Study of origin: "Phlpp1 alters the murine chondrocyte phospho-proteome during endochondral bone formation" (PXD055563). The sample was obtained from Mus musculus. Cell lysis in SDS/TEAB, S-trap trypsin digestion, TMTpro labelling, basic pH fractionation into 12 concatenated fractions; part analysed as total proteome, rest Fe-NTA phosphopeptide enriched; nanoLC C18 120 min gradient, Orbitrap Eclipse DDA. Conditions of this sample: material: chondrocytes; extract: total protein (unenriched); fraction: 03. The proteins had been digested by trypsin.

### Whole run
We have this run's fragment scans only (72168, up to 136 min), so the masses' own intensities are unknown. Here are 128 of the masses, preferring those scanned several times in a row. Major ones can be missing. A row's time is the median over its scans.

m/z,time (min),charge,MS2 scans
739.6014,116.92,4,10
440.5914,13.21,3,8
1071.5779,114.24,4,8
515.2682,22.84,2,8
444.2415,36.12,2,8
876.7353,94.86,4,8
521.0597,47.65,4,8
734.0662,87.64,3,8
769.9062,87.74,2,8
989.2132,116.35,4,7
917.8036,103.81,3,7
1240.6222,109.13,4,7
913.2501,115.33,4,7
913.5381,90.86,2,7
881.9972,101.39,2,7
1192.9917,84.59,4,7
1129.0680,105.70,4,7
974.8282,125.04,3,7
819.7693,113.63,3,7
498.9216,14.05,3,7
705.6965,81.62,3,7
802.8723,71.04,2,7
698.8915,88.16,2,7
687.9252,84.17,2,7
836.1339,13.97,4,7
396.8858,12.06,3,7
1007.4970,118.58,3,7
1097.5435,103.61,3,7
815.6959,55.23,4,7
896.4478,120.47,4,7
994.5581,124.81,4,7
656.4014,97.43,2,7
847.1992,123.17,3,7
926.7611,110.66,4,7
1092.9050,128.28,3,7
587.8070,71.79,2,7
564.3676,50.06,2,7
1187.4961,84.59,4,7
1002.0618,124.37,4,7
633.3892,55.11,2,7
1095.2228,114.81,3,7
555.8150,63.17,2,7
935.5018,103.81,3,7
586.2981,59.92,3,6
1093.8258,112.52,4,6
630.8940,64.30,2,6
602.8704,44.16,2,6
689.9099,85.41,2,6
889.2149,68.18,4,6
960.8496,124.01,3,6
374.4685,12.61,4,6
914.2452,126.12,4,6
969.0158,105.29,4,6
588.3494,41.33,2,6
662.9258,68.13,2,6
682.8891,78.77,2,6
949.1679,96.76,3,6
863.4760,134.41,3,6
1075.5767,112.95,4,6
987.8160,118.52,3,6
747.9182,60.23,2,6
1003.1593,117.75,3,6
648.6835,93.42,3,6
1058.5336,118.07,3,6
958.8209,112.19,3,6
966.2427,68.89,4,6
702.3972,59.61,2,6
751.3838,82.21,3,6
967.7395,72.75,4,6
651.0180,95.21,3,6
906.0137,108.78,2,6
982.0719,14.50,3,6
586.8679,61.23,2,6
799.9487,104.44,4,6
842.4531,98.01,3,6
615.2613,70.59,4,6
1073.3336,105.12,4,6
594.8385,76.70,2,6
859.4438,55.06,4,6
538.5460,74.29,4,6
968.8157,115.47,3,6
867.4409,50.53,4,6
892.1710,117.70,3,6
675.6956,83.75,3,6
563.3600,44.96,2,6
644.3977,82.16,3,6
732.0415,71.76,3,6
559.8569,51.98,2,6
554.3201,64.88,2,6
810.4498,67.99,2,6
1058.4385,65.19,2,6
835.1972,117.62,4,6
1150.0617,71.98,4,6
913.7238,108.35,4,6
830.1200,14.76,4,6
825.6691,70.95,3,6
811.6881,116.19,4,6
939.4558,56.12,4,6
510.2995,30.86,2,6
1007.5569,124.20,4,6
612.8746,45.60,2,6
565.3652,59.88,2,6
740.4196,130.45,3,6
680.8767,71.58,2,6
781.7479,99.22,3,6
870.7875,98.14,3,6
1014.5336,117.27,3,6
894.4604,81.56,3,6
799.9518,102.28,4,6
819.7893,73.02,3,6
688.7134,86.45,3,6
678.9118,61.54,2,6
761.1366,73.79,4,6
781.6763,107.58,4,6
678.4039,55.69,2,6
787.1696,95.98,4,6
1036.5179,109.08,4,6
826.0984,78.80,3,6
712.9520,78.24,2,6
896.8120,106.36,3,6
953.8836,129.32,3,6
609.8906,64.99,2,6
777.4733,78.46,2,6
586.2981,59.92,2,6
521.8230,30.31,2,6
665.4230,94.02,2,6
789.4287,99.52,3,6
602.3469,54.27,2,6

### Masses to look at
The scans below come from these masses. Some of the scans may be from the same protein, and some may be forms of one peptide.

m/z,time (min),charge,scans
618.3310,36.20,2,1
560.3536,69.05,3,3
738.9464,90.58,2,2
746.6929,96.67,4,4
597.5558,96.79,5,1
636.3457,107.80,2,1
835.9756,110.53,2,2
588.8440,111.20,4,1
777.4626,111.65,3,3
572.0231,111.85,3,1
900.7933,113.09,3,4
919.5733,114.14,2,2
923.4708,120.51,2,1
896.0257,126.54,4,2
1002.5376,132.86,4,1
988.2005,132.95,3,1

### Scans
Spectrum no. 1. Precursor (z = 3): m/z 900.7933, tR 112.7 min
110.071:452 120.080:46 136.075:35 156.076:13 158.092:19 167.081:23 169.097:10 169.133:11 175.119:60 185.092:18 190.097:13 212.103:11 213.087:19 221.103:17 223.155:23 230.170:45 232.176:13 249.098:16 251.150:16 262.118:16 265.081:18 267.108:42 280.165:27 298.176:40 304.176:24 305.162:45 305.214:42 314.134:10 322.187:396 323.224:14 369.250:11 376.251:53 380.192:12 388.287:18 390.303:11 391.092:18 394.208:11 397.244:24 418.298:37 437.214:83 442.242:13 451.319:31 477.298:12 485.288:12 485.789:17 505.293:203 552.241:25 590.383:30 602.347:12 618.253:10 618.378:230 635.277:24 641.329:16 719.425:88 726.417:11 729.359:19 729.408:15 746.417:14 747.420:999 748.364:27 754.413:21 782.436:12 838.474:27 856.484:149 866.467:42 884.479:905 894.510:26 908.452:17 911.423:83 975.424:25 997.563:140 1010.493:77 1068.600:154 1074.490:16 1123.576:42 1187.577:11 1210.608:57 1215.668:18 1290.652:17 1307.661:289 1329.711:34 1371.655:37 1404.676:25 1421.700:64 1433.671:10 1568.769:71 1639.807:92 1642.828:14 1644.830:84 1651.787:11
Peak annotations: 175.119 is y1+ +R, 322.187 is y2+ +F, 437.214 is y3+ +D, 552.241 is y4+ +D, 975.424 is y7+ +YLM[Oxidation], 1074.490 is y8+ +V, 1187.577 is y9+ +L, 1371.655 is y11+ +PS, 376.251 is b1+ +[TMTpro]-A, 505.293 is b2+ +E, 618.378 is b3+ +L, 747.420 is b4+ +E, 884.479 is b5+ +H, 997.563 is b6+ +I, 1068.600 is b7+ +A, 1215.668 is b8+ +F, 1329.711 is b9+ +N, 158.092 is y1-NH3+, 304.176 is y2-H2O+, 305.162 is y2-NH3+, 635.277 is y5-CH4SO+, 748.364 is y6-CH4SO+, 911.423 is y7-CH4SO+, 1010.493 is y8-CH4SO+, 1210.608 is y10-CH4SO+, 1307.661 is y11-CH4SO+, 1421.700 is y12-CH4SO+, 1568.769 is y13-CH4SO+, 1639.807 is y14-CH4SO+, 729.408 is b4-H2O+, 866.467 is b5-H2O+, 1123.576 is b17-H2O++, 477.298 is a2+, 590.383 is a3+, 719.425 is a4+, 856.484 is a5+, 167.081 is int(PS-H2O), 185.092 is int(PS), 212.103 is int(NP), 223.155 is int(HI-CO), 249.098 is int(EH-H2O), 251.150 is int(HI), 262.118 is int(FN), 267.108 is int(EH), 280.165 is int(PSL-H2O), 298.176 is int(PSL), 380.192 is int(LEH), 397.244 is int(PSLV), 110.071 is imm. H, 120.080 is imm. F, 136.075 is imm. Y, 305.214 is intact tag
Potential peptides:
1) [TMTpro]-AELEHIAFNPSLVYLM[Oxidation]DDFR 99%
Protein: Collagen alpha-3(VI) chain (Col6a3, E9PWQ3)

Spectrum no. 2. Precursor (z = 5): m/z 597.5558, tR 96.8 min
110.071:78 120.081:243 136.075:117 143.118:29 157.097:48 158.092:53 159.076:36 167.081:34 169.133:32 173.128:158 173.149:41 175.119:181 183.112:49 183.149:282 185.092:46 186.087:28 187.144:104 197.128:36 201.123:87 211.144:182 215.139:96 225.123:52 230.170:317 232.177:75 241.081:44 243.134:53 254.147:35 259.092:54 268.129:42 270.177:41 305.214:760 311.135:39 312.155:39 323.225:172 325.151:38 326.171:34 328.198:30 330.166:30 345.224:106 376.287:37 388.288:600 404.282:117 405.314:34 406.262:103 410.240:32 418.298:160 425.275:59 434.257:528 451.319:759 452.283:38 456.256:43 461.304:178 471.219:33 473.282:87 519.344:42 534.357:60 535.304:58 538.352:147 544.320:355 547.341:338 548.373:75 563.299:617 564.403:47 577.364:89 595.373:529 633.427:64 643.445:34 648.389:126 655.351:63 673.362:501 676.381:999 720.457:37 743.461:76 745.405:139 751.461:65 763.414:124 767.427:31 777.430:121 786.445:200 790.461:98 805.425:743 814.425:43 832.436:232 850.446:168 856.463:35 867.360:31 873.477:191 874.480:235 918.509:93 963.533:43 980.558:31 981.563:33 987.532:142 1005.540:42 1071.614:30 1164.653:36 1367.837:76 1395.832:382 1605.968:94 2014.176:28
Peak annotations: 451.319 is y1+ +K[TMTpro], 538.352 is y2+ +S, 595.373 is y3+ +G, 751.461 is y5+ +GV, 1164.653 is y10+, 434.257 is b1+ +[TMTpro]-E, 563.299 is b2+ +E, 676.381 is b3+ +L, 763.414 is b4+ +S, 850.446 is b5+ +S, 963.533 is b6+ +L, 1395.832 is b7+ +K[TMTpro], 1605.968 is b9+ +PI, 577.364 is y3-H2O+, 786.445 is y14-NH3++, 745.405 is b4-H2O+, 832.436 is b5-H2O+, 406.262 is a1+, 535.304 is a2+, 648.389 is a3+, 1367.837 is a7+, 186.087 is int(GAG), 312.155 is int(ELS-H2O), 330.166 is int(ELS), 425.275 is int(PILT), 471.219 is int(PSTGAG), 633.427 is int(SLK[TMTpro]), 643.445 is int(LK[TMTpro]P), 720.457 is int(SSLK[TMTpro]), 305.214 is intact tag
Potential peptides:
1) [TMTpro]-EELSSLK[TMTpro]PILTPSTGAGVGSK[TMTpro] 99%
Protein: Collagen alpha-3(VI) chain (Col6a3, E9PWQ3)

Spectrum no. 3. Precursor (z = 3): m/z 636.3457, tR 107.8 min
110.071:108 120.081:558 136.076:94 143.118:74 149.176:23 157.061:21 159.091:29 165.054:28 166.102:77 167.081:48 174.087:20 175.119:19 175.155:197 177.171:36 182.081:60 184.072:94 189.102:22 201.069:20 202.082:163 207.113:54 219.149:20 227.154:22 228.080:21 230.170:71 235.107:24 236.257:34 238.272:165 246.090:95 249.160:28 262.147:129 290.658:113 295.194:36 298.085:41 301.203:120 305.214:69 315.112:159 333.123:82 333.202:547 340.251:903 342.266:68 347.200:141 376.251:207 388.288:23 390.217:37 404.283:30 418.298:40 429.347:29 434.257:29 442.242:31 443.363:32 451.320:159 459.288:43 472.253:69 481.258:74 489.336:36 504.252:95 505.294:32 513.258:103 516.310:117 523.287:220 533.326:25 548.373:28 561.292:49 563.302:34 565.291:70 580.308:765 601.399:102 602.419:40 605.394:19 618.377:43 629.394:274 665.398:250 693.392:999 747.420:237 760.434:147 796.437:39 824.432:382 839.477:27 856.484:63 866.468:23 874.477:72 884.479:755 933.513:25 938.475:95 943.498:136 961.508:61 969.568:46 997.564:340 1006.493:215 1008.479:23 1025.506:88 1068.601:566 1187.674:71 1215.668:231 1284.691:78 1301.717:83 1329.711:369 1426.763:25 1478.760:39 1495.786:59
Compared with scan 1, the neutral mass is about 793.34 Da lighter. Recurring here: that scan's b2+, b3+, b4+, b5+, b6+, b7+, b8+ and b9+. Moved by the same mass: scan 1's y7+ to 182.081 (y1+ here).
Peak annotations: 182.081 is y1+ +Y, 376.251 is b1+ +[TMTpro]-A, 505.294 is b2+ +E, 618.377 is b3+ +L, 747.420 is b4+ +E, 884.479 is b5+ +H, 997.564 is b6+ +I, 1068.601 is b7+ +A, 1215.668 is b8+ +F, 1329.711 is b9+ +N, 1426.763 is b10+ +P, 866.468 is b5-H2O+, 1495.786 is b11-H2O+, 856.484 is a5+, 969.568 is a6+, 1187.674 is a8+, 1301.717 is a9+, 110.071 is imm. H, 120.081 is imm. F, 136.076 is imm. Y, 305.214 is intact tag
Potential peptides:
1) [TMTpro]-AELEHIAFNPSLVY 99%
Protein: Collagen alpha-3(VI) chain (Col6a3, E9PWQ3)

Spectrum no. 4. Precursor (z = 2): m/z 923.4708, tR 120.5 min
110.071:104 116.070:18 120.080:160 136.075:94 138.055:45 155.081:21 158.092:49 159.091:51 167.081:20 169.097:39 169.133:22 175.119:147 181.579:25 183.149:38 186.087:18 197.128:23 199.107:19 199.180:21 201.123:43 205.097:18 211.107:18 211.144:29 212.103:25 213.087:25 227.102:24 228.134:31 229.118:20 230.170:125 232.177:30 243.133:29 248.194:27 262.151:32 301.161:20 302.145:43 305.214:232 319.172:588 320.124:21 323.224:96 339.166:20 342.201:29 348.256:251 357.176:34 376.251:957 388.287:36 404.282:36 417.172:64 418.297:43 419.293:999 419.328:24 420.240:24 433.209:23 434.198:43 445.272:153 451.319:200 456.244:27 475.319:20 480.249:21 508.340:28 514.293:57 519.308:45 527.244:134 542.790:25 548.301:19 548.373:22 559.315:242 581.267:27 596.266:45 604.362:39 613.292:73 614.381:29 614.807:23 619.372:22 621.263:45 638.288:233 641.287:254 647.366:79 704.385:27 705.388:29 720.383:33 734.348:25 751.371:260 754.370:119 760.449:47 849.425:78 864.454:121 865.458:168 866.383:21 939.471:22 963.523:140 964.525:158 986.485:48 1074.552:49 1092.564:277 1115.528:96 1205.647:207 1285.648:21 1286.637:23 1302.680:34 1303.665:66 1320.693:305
Peak annotations: 175.119 is y1+ +R, 262.151 is y2+ +S, 319.172 is y3+ +G, 434.198 is y4+ +D, 581.267 is y5+ +F, 638.288 is y6+ +G, 751.371 is y7+ +L, 864.454 is y8+ +I, 963.523 is y9+ +V, 1092.564 is y10+ +E, 1205.647 is y11+ +L, 376.251 is b1+ +[TMTpro]-A, 527.244 is b2+ +C[Trioxidation], 641.287 is b3+ +N, 754.370 is b4+ +L, 158.092 is y1-NH3+, 301.161 is y3-H2O+, 302.145 is y3-NH3+, 417.172 is y4-NH3+, 621.263 is y6-NH3+, 734.348 is y7-NH3+, 1074.552 is y10-H2O+, 866.383 is b5-NH3+, 348.256 is a1+, 613.292 is a3+, 201.123 is int(EV-CO), 205.097 is int(GF), 211.107 is int(EV-H2O), 228.134 is int(NL), 229.118 is int(EV), 243.133 is int(LE), 320.124 is int(GFD), 339.166 is int(NLE-H2O), 342.201 is int(LEV), 357.176 is int(NLE), 433.209 is int(LGFD), 456.244 is int(NLEV), 120.080 is imm. F, 305.214 is intact tag, 964.525 is y9+ isotope
Potential peptides:
1) [TMTpro]-AC[Trioxidation]NLEVILGFDGSR 90%
Protein: Collagen alpha-3(VI) chain (Col6a3, E9PWQ3)

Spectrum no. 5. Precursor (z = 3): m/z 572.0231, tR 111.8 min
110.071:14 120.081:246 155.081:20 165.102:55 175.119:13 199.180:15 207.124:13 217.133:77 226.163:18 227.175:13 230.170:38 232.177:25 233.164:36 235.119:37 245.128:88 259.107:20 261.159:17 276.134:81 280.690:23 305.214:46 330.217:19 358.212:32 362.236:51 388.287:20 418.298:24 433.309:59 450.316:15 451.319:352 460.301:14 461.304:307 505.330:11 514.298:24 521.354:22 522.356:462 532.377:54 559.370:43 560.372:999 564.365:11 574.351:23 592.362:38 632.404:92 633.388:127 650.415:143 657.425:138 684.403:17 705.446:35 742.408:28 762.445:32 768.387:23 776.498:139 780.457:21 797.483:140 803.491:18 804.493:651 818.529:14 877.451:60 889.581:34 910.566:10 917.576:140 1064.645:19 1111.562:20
Peak annotations: 451.319 is y1+ +K[TMTpro], 226.163 is y1++, 522.356 is y2+ +A, 650.415 is y3+ +Q, 797.483 is y4+ +F, 910.566 is y5+ +I, 362.236 is b1+ +[TMTpro]-G, 461.304 is b2+ +V, 560.372 is b3+ +V, 657.425 is b4+ +P, 804.493 is b5+ +F, 917.576 is b6+ +I, 1064.645 is b7+ +F, 505.330 is y2-NH3+, 632.404 is y3-H2O+, 633.388 is y3-NH3+, 780.457 is y4-NH3+, 433.309 is a2+, 532.377 is a3+, 776.498 is a5+, 889.581 is a6+, 217.133 is int(PF-CO), 233.164 is int(FI-CO), 245.128 is int(PF), 261.159 is int(FI), 276.134 is int(FQ), 358.212 is int(PFI), 120.081 is imm. F, 305.214 is intact tag
Potential peptides:
1) [TMTpro]-GVVPFIFQAK[TMTpro] 99%
Protein: Collagen alpha-3(VI) chain (Col6a3, E9PWQ3)

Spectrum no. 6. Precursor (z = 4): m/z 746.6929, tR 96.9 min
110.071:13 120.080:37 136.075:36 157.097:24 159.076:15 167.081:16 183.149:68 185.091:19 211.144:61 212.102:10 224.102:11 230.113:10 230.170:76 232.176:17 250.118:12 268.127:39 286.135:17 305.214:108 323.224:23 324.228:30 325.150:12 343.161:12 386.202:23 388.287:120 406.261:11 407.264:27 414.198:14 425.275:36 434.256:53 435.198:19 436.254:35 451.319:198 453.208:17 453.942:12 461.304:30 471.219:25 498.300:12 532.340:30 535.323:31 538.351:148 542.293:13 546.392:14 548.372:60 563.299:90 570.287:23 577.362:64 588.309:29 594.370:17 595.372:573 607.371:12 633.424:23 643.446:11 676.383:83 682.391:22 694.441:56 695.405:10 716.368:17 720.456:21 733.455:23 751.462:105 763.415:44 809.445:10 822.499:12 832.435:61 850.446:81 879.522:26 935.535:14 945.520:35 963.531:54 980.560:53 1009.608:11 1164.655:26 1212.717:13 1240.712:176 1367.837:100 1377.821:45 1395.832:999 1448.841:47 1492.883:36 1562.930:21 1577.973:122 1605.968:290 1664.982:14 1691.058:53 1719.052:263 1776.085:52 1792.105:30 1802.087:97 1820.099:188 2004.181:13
The same neutral mass as scan 2, in a different charge state and at about the same time. Shared peaks include scan 2's b6+, b7+, b9+, y1+, y2+, y3+, y5+ and y10+.
Peak annotations: 451.319 is y1+ +K[TMTpro], 538.351 is y2+ +S, 595.372 is y3+ +G, 694.441 is y4+ +V, 751.462 is y5+ +G, 822.499 is y6+ +A, 879.522 is y7+ +G, 980.560 is y8+ +T, 1164.655 is y10+ +PS, 434.256 is b1+ +[TMTpro]-E, 563.299 is b2+ +E, 676.383 is b3+ +L, 763.415 is b4+ +S, 850.446 is b5+ +S, 963.531 is b6+ +L, 1395.832 is b7+ +K[TMTpro], 1492.883 is b8+ +P, 1605.968 is b9+ +I, 1719.052 is b10+ +L, 1820.099 is b11+ +T, 2004.181 is b13+ +PS, 577.362 is y3-H2O+, 733.455 is y5-H2O+, 832.435 is b5-H2O+, 945.520 is b6-H2O+, 1377.821 is b7-H2O+, 1802.087 is b11-H2O+, 406.261 is a1+, 935.535 is a6+, 1367.837 is a7+, 1577.973 is a9+, 1691.058 is a10+, 1792.105 is a11+, 157.097 is int(GV), 159.076 is int(TG), 167.081 is int(PS-H2O), 183.149 is int(PI-CO), 185.091 is int(PS), 211.144 is int(PI), 212.102 is int(TGA-H2O), 230.113 is int(TGA), 324.228 is int(PIL), 343.161 is int(PSTG), 414.198 is int(PSTGA), 425.275 is int(PILT), 471.219 is int(PSTGAG), 546.392 is int(LK[TMTpro]), 633.424 is int(SLK[TMTpro]), 643.446 is int(LK[TMTpro]P), 720.456 is int(SSLK[TMTpro]), 305.214 is intact tag
Potential peptides:
1) [TMTpro]-EELSSLK[TMTpro]PILTPSTGAGVGSK[TMTpro] 99%
Protein: Collagen alpha-3(VI) chain (Col6a3, E9PWQ3)

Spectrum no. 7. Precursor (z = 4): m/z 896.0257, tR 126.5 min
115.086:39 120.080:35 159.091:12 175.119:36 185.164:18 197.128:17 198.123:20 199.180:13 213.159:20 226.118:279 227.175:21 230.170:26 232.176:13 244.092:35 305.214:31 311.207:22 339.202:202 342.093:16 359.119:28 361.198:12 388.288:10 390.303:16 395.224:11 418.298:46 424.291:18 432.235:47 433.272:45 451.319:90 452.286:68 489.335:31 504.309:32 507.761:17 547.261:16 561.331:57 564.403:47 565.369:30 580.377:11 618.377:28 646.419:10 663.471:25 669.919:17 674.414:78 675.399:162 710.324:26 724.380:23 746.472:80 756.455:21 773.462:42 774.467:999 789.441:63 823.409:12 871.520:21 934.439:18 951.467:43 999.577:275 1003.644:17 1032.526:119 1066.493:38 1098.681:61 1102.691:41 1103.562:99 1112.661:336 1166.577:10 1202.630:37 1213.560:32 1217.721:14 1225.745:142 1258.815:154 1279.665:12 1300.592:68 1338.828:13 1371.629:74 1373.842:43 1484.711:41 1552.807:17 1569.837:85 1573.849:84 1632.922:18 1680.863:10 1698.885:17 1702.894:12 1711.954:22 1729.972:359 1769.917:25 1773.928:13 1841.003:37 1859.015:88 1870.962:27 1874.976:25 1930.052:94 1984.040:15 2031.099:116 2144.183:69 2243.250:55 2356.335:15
Peak annotations: 451.319 is y1+ +K[TMTpro], 564.403 is y2+ +L, 663.471 is y3+ +V, 1003.644 is y7+, 580.377 is y8++ +R, 1258.815 is y9+ +V, 1373.842 is y10+ +D, 1632.922 is y13+ +SGD, 1729.972 is y14+ +P, 1859.015 is y15+ +E, 1930.052 is y16+ +A, 2031.099 is y17+ +T, 2144.183 is y18+ +L, 2243.250 is y19+ +V, 2356.335 is y20+ +I, 418.298 is b1+ +[TMTpro]-I, 489.335 is b2+ +A, 618.377 is b3+ +E, 675.399 is b4+ +G, 774.467 is b5+ +V, 871.520 is b6+ +P, 999.577 is b7+ +Q, 1112.661 is b8+ +L, 1225.745 is b9+ +L, 1338.828 is b10+ +I, 1711.954 is y14-H2O+, 1841.003 is y15-H2O+, 756.455 is b5-H2O+, 390.303 is a1+, 746.472 is a5+, 185.164 is int(IV-CO), 197.128 is int(VP), 198.123 is int(PQ-CO), 199.180 is int(LL-CO), 213.159 is int(IV), 226.118 is int(PQ), 227.175 is int(LL), 339.202 is int(PQL), 452.286 is int(PQLL), 565.369 is int(PQLLI), 305.214 is intact tag
Potential peptides:
1) [TMTpro]-IAEGVPQLLIVLTAEPSGDDVRGPSVVLK[TMTpro] 99%
Protein: Collagen alpha-3(VI) chain (Col6a3, E9PWQ3)

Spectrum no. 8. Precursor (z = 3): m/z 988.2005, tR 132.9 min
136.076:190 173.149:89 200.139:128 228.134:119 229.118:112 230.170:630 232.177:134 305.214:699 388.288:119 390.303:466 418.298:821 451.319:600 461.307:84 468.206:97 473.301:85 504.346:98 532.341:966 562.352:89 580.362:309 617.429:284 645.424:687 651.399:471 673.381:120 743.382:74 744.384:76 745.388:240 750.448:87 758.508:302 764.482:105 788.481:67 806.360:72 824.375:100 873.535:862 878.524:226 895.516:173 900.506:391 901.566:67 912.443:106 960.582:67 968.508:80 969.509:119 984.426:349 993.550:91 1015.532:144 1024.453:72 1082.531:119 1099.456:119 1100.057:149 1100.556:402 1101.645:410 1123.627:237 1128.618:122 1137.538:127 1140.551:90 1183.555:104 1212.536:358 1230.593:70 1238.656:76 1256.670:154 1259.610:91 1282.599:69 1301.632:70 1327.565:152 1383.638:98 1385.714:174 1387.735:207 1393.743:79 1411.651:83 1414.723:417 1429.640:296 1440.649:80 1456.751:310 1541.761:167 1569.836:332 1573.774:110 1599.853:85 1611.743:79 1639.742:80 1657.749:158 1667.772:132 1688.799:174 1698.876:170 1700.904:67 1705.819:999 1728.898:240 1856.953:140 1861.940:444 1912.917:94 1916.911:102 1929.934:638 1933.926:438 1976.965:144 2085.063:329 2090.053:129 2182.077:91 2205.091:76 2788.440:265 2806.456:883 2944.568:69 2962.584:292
Peak annotations: 451.319 is y1+ +K[TMTpro], 580.362 is y2+ +E, 651.399 is y3+ +A, 764.482 is y4+ +I, 878.524 is y5+ +N, 1015.532 is y6+ +D[Cation:Na], 1128.618 is y7+ +L, 1256.670 is y8+ +Q, 1385.714 is y9+ +E, 1456.751 is y10+ +A, 1569.836 is y11+ +L, 1698.876 is y12+ +E, 1861.940 is y13+ +Y, 1976.965 is y14+ +D, 2090.053 is y15+ +L, 2205.091 is y16+ +D, 418.298 is b1+ +[TMTpro]-L, 532.341 is b2+ +N, 645.424 is b3+ +L, 758.508 is b4+ +L, 873.535 is b5+ +D, 1101.645 is b7+ +LD, 1393.743 is b9+ +YE, 2085.063 is b15+, 562.352 is y2-H2O+, 1238.656 is y8-H2O+, 2182.077 is b16-NH3+, 390.303 is a1+, 504.346 is a2+, 617.429 is a3+, 2962.584 is parent+, 200.139 is int(NL-CO), 228.134 is int(NL), 229.118 is int(LD), 136.076 is imm. Y, 305.214 is intact tag
Potential peptides:
1) [TMTpro]-LNLLDLDYELAEQLDNIAEK[TMTpro] with a sodium ion in place of a proton (+21.982 Da); the site is not settled 90%
Protein: Collagen alpha-3(VI) chain (Col6a3, E9PWQ3)

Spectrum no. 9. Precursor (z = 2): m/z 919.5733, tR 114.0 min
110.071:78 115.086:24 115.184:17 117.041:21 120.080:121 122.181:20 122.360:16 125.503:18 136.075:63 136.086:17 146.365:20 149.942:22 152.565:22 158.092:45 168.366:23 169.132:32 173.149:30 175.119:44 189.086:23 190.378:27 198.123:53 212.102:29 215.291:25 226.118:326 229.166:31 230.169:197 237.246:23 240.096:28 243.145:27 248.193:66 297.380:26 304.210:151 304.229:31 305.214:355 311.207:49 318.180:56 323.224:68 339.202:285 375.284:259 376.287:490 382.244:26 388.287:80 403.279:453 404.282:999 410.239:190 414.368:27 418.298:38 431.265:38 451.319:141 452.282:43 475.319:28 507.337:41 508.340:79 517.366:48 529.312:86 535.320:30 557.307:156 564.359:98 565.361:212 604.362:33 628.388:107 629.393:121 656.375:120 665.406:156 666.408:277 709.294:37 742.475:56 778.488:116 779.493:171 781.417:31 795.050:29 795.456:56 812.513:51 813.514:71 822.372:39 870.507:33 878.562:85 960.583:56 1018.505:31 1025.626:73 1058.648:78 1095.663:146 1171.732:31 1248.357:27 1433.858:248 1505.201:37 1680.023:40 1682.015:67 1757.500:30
Peak annotations: 451.319 is y1+ +K[TMTpro], 508.340 is y2+ +G, 565.361 is y3+ +G, 666.408 is y4+ +T, 779.493 is y5+ +I, 878.562 is y6+ +V, 1025.626 is y7+ +F, 404.282 is b1+ +[TMTpro]-V, 629.393 is b3+ +PQ, 742.475 is b4+ +I, 813.514 is b5+ +A, 960.583 is b6+ +F, 376.287 is a1+, 318.180 is int(AFV), 339.202 is int(PQI), 410.239 is int(PQIA), 431.265 is int(IAFV), 557.307 is int(PQIAF), 656.375 is int(PQIAFV), 120.080 is imm. F, 305.214 is intact tag
Potential peptides:
1) [TMTpro]-VPQIAFVITGGK[TMTpro] 99%
Protein: Collagen alpha-3(VI) chain (Col6a3, E9PWQ3)

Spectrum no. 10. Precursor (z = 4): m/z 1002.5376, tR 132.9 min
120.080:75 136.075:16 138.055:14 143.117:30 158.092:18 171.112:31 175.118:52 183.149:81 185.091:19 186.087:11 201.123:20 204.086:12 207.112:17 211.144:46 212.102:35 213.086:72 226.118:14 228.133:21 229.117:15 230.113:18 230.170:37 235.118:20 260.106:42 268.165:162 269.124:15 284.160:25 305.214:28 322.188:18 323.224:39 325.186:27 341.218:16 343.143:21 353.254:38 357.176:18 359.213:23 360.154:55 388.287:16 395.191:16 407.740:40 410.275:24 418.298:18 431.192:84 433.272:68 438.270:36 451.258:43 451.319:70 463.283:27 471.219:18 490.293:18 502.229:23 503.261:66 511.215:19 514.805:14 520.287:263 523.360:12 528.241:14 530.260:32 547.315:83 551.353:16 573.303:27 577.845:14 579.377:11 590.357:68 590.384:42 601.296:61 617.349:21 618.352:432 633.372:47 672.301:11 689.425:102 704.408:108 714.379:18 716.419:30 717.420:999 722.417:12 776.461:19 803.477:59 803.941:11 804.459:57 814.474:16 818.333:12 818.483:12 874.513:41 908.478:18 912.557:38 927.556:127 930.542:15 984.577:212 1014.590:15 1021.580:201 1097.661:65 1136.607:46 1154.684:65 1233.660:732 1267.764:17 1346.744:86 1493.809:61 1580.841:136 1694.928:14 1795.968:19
Peak annotations: 175.118 is y1+ +R, 322.188 is y2+ +F, 520.287 is y4+ +PT, 633.372 is y5+ +I, 704.408 is y6+ +A, 803.477 is y7+ +V, 874.513 is y8+ +A, 1021.580 is y9+ +F, 1136.607 is y10+ +D, 1233.660 is y11+ +P, 1346.744 is y12+ +I, 1493.809 is y13+ +F, 1580.841 is y14+ +S, 433.272 is b1+ +[TMTpro]-Q, 490.293 is b2+ +G, 547.315 is b3+ +G, 618.352 is b4+ +A, 717.420 is b5+ +V, 814.474 is b6+ +P, 927.556 is b7+ +I, 984.577 is b8+ +G, 1097.661 is b9+ +I, 1154.684 is b10+ +G, 1267.764 is b11+ +I, 158.092 is y1-NH3+, 503.261 is y4-NH3+, 590.357 is a4+, 689.425 is a5+, 143.117 is int(AV-CO), 171.112 is int(AV), 183.149 is int(PI-CO), 185.091 is int(PD-CO), 186.087 is int(NA), 201.123 is int(IS), 211.144 is int(PI), 212.102 is int(QT-H2O), 213.086 is int(PD), 228.133 is int(GAV), 229.117 is int(DI), 230.113 is int(QT), 260.106 is int(MQ), 268.165 is int(AVP), 325.186 is int(GAVP), 341.218 is int(IGIG), 360.154 is int(PDF), 431.192 is int(PDFA), 438.270 is int(PIGIG), 530.260 is int(PDFAV), 551.353 is int(PIGIGI), 601.296 is int(PDFAVA), 120.080 is imm. F, 305.214 is intact tag
Potential peptides:
1) [TMTpro]-QGGAVPIGIGIGNADISEMQTISFIPDFAVAIPTFR 99%
Protein: Collagen alpha-3(VI) chain (Col6a3, E9PWQ3)

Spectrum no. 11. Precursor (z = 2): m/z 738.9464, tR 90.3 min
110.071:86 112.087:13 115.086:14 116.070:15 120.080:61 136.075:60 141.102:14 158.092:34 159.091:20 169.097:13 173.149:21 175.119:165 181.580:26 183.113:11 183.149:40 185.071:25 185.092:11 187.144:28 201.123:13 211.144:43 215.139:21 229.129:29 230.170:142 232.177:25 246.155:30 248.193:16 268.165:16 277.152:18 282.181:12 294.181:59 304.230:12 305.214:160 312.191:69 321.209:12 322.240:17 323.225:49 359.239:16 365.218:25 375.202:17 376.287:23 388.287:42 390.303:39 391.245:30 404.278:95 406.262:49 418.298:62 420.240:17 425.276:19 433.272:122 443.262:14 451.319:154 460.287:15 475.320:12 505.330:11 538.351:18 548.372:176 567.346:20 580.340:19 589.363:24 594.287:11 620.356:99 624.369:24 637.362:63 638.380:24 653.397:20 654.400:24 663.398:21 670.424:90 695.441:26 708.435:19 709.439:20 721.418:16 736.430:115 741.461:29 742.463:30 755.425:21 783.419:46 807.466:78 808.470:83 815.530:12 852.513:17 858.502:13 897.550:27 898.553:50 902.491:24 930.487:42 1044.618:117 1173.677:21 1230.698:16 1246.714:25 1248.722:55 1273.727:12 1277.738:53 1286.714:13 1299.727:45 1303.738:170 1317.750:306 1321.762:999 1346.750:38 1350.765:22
Peak annotations: 175.119 is y1+ +R, 246.155 is y2+ +A, 359.239 is y3+ +I, 460.287 is y4+ +T, 670.424 is y6+ +PL, 741.461 is y7+ +A, 897.550 is y9+ +GV, 1044.618 is y10+ +F, 433.272 is b1+ +[TMTpro]-Q, 580.340 is b2+ +F, 637.362 is b3+ +G, 736.430 is b4+ +V, 807.466 is b5+ +A, 158.092 is y1-NH3+, 229.129 is y2-NH3+, 443.262 is y4-NH3+, 653.397 is y6-NH3+, 708.435 is a4+, 112.087 is imm. R-NH3, 120.080 is imm. F, 305.214 is intact tag
Potential peptides:
1) [TMTpro]-QFGVAPLTIAR 99%
Protein: Collagen alpha-3(VI) chain (Col6a3, E9PWQ3)

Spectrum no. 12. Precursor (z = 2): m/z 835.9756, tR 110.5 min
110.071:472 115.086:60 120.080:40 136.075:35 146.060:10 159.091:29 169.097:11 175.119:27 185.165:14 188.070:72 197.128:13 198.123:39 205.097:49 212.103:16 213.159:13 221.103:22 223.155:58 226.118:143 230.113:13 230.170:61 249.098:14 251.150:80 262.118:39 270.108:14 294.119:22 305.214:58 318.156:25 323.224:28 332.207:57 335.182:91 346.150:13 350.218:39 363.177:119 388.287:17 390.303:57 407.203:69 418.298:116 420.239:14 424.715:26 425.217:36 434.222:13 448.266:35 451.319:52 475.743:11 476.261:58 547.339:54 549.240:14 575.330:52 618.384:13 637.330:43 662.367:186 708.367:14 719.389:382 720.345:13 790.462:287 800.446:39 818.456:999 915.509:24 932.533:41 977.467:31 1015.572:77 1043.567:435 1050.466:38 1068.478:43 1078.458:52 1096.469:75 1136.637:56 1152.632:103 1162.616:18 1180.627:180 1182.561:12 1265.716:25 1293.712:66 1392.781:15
Peak annotations: 418.298 is b1+ +[TMTpro]-I, 547.339 is b2+ +E, 662.367 is b3+ +D, 719.389 is b4+ +G, 818.456 is b5+ +V, 915.509 is b6+ +P, 1043.567 is b7+ +Q, 1180.627 is b8+ +H, 1293.712 is b9+ +L, 1392.781 is b10+ +V, 800.446 is b5-H2O+, 1162.616 is b8-H2O+, 390.303 is a1+, 790.462 is a5+, 1015.572 is a7+, 1152.632 is a8+, 1265.716 is a9+, 185.165 is int(LV-CO), 197.128 is int(VP), 198.123 is int(PQ-CO), 213.159 is int(LV), 223.155 is int(HL-CO), 226.118 is int(PQ), 251.150 is int(HL), 350.218 is int(HLV), 363.177 is int(PQH), 476.261 is int(PQHL), 575.330 is int(PQHLV), 110.071 is imm. H, 120.080 is imm. F, 305.214 is intact tag
Potential peptides:
1) [TMTpro]-IEDGVPQHLVLF 99%
Protein: Collagen alpha-3(VI) chain (Col6a3, E9PWQ3)

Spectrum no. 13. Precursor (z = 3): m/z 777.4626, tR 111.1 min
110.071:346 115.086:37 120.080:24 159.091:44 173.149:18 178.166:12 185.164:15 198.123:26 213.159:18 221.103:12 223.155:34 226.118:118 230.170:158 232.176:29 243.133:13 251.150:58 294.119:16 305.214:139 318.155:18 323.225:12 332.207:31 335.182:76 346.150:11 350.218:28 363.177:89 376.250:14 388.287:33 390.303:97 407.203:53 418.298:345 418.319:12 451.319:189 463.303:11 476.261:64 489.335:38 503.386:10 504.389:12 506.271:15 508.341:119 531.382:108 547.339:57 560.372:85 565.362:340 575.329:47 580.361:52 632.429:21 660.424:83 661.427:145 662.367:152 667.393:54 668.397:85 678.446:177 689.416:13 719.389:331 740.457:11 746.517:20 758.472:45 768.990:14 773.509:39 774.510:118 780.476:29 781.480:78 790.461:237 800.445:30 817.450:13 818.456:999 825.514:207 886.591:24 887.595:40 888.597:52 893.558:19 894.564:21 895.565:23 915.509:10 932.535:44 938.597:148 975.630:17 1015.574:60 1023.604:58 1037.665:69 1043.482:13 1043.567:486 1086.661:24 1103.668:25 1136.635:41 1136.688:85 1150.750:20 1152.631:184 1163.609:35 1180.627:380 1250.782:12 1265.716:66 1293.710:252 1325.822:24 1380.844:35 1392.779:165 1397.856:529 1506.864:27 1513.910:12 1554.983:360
Compared with scan 12, this peptide measures about 659.43 Da heavier. Shared peaks include scan 12's b3+, b4+, b5+, b6+, b7+, b8+, b9+ and b10+.
Peak annotations: 451.319 is y1+ +K[TMTpro], 508.341 is y2+ +G, 565.362 is y3+ +G, 678.446 is y4+ +L, 825.514 is y5+ +F, 938.597 is y6+ +L, 1037.665 is y7+ +V, 1150.750 is y8+ +L, 418.298 is b1+ +[TMTpro]-I, 547.339 is b2+ +E, 662.367 is b3+ +D, 719.389 is b4+ +G, 818.456 is b5+ +V, 915.509 is b6+ +P, 1043.567 is b7+ +Q, 1180.627 is b8+ +H, 1293.710 is b9+ +L, 1392.779 is b10+ +V, 800.445 is b5-H2O+, 1163.609 is b8-NH3+, 390.303 is a1+, 790.461 is a5+, 1015.574 is a7+, 1152.631 is a8+, 1265.716 is a9+, 185.164 is int(LV-CO), 198.123 is int(PQ-CO), 213.159 is int(LV), 223.155 is int(HL-CO), 226.118 is int(PQ), 251.150 is int(HL), 350.218 is int(HLV), 363.177 is int(PQH), 463.303 is int(HLVL), 476.261 is int(PQHL), 575.329 is int(PQHLV), 110.071 is imm. H, 120.080 is imm. F, 305.214 is intact tag
Potential peptides:
1) [TMTpro]-IEDGVPQHLVLFLGGK[TMTpro] 99%
Protein: Collagen alpha-3(VI) chain (Col6a3, E9PWQ3)
Another precursor seems to contribute: [TMTpro]-LIEILSEK[TMTpro], charge 2, m/z 776.99; its peaks: 531.382 is b2+, 580.361 is y2+, 660.424 is b3+, 667.393 is y3+, 773.509 is b4+, 780.476 is y4+, 886.591 is b5+, 893.558 is y5+

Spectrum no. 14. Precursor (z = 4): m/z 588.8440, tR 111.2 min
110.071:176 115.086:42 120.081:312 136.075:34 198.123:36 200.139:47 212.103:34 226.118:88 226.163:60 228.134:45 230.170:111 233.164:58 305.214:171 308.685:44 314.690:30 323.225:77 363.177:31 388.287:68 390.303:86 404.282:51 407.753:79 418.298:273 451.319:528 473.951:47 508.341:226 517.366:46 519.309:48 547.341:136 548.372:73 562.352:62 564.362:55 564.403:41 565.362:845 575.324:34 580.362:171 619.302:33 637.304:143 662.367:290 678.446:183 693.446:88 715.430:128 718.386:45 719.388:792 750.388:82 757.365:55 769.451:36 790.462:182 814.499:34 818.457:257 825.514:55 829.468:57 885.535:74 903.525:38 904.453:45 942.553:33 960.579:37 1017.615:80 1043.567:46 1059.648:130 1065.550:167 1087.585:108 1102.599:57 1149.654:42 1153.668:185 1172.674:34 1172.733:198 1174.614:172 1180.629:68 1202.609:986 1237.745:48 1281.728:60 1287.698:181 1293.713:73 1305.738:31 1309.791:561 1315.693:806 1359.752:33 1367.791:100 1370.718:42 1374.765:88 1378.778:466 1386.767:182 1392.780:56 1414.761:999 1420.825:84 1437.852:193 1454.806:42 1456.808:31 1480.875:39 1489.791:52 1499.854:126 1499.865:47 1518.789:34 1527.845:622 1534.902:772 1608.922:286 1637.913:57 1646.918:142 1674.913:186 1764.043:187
Peak annotations: no ion series assigned
Potential peptides: unassigned

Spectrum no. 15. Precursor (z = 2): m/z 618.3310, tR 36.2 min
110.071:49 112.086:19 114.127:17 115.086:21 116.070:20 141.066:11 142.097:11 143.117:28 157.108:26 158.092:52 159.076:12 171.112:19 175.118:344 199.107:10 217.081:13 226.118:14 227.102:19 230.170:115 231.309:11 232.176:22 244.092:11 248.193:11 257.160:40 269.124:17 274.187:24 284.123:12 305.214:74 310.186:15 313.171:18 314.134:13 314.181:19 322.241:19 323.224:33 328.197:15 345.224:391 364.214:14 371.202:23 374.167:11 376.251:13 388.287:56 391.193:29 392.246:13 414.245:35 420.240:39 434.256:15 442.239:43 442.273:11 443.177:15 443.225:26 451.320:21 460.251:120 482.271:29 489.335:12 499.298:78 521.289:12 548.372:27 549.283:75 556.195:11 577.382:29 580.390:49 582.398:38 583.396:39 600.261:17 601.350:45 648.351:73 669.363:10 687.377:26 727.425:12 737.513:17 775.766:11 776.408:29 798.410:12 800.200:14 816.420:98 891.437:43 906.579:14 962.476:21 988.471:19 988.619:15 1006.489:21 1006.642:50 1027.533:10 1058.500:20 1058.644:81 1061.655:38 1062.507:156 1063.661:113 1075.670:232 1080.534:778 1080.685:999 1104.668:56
Peak annotations: 175.118 is y1+ +R, 274.187 is y2+ +V, 345.224 is y3+ +A, 460.251 is y4+ +N[Deamidated], 687.377 is y6+ +VQ, 816.420 is y7+ +E, 420.240 is b1+ +[TMTpro]-D, 549.283 is b2+ +E, 648.351 is b3+ +V, 776.408 is b4+ +Q, 891.437 is b5+ +N[Deamidated], 962.476 is b6+ +A, 157.108 is y1-H2O+, 158.092 is y1-NH3+, 257.160 is y2-NH3+, 328.197 is y3-NH3+, 442.239 is y4-H2O+, 443.225 is y4-NH3+, 798.410 is y7-H2O+, 392.246 is a1+, 521.289 is a2+, 112.086 is imm. R-NH3, 305.214 is intact tag
Potential peptides:
1) [TMTpro]-DEVQN[Deamidated]AVR 99%
Protein: Collagen alpha-3(VI) chain (Col6a3, E9PWQ3)

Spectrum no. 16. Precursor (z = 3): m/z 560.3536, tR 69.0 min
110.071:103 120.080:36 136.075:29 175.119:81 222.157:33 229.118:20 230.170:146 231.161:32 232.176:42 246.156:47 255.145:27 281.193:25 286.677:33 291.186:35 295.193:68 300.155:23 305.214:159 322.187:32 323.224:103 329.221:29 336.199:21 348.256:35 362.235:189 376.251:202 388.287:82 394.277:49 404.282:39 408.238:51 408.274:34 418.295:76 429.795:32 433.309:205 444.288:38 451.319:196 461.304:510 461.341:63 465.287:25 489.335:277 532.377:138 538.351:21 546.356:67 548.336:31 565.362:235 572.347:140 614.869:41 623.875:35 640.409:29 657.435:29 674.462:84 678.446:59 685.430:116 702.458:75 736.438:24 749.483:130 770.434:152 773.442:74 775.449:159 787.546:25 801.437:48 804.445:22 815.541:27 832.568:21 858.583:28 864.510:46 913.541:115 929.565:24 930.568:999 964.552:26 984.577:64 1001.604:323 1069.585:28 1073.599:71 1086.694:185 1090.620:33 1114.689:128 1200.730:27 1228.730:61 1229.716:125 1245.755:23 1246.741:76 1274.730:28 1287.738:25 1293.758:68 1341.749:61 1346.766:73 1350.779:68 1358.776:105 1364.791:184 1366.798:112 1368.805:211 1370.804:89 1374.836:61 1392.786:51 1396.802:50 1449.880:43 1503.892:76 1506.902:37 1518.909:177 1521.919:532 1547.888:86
Peak annotations: 451.319 is y1+ +K[TMTpro], 565.362 is y2+ +N, 678.446 is y3+ +I, 749.483 is y4+ +A, 864.510 is y5+ +D, 231.161 is b1++ +[TMTpro]-R, 295.193 is b2++ +Q, 702.458 is b3+ +I, 815.541 is b4+ +I, 408.274 is b4++, 930.568 is b5+ +D, 1001.604 is b6+ +A, 1114.689 is b7+ +I, 1228.730 is b8+ +N, 614.869 is b8++, 433.309 is y1-H2O+, 548.336 is y2-NH3+, 1200.730 is y8-H2O+, 572.347 is b2-NH3+, 286.677 is b2-NH3++, 685.430 is b3-NH3+, 913.541 is b5-NH3+, 984.577 is b6-NH3+, 674.462 is a3+, 787.546 is a4+, 1086.694 is a7+, 300.155 is int(IDA), 305.214 is intact tag
Potential peptides:
1) [TMTpro]-RQIIDAINK[TMTpro] 99%
Protein: Collagen alpha-3(VI) chain (Col6a3, E9PWQ3)

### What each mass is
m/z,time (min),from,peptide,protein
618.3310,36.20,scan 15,[TMTpro]-DEVQN[Deamidated]AVR,Col6a3
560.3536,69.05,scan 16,[TMTpro]-RQIIDAINK[TMTpro],Col6a3
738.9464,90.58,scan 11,[TMTpro]-QFGVAPLTIAR,Col6a3
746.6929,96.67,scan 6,[TMTpro]-EELSSLK[TMTpro]PILTPSTGAGVGSK[TMTpro],Col6a3
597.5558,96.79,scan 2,[TMTpro]-EELSSLK[TMTpro]PILTPSTGAGVGSK[TMTpro],Col6a3
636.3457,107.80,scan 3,[TMTpro]-AELEHIAFNPSLVY,Col6a3
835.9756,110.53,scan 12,[TMTpro]-IEDGVPQHLVLF,Col6a3
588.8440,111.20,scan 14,unassigned,-
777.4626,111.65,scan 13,[TMTpro]-IEDGVPQHLVLFLGGK[TMTpro],Col6a3
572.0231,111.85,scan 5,[TMTpro]-GVVPFIFQAK[TMTpro],Col6a3
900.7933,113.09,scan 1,[TMTpro]-AELEHIAFNPSLVYLM[Oxidation]DDFR,Col6a3
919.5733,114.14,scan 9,[TMTpro]-VPQIAFVITGGK[TMTpro],Col6a3
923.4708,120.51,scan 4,[TMTpro]-AC[Trioxidation]NLEVILGFDGSR,Col6a3
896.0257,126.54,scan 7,[TMTpro]-IAEGVPQLLIVLTAEPSGDDVRGPSVVLK[TMTpro],Col6a3
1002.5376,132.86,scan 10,[TMTpro]-QGGAVPIGIGIGNADISEMQTISFIPDFAVAIPTFR,Col6a3
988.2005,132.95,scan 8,[TMTpro]-LNLLDLDYELAEQLDNIAEK[TMTpro] with a sodium ion in place of a proton (+21.982 Da) (unlocalised),Col6a3

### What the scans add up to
- Scans 1, 2, 3, 4, 5, 6, 7, 8, 9, 10, 11, 12, 13, 15 and 16: 14 peptides of Collagen alpha-3(VI) chain (Col6a3, E9PWQ3). These scans cover residues 783-802, 966-975, 1125-1189, 1208-1228, 1290-1297, 1358-1368, 1533-1548, 1697-1705, 1740-1751, 1831-1844 and 2005-2024 of its 3284 residues.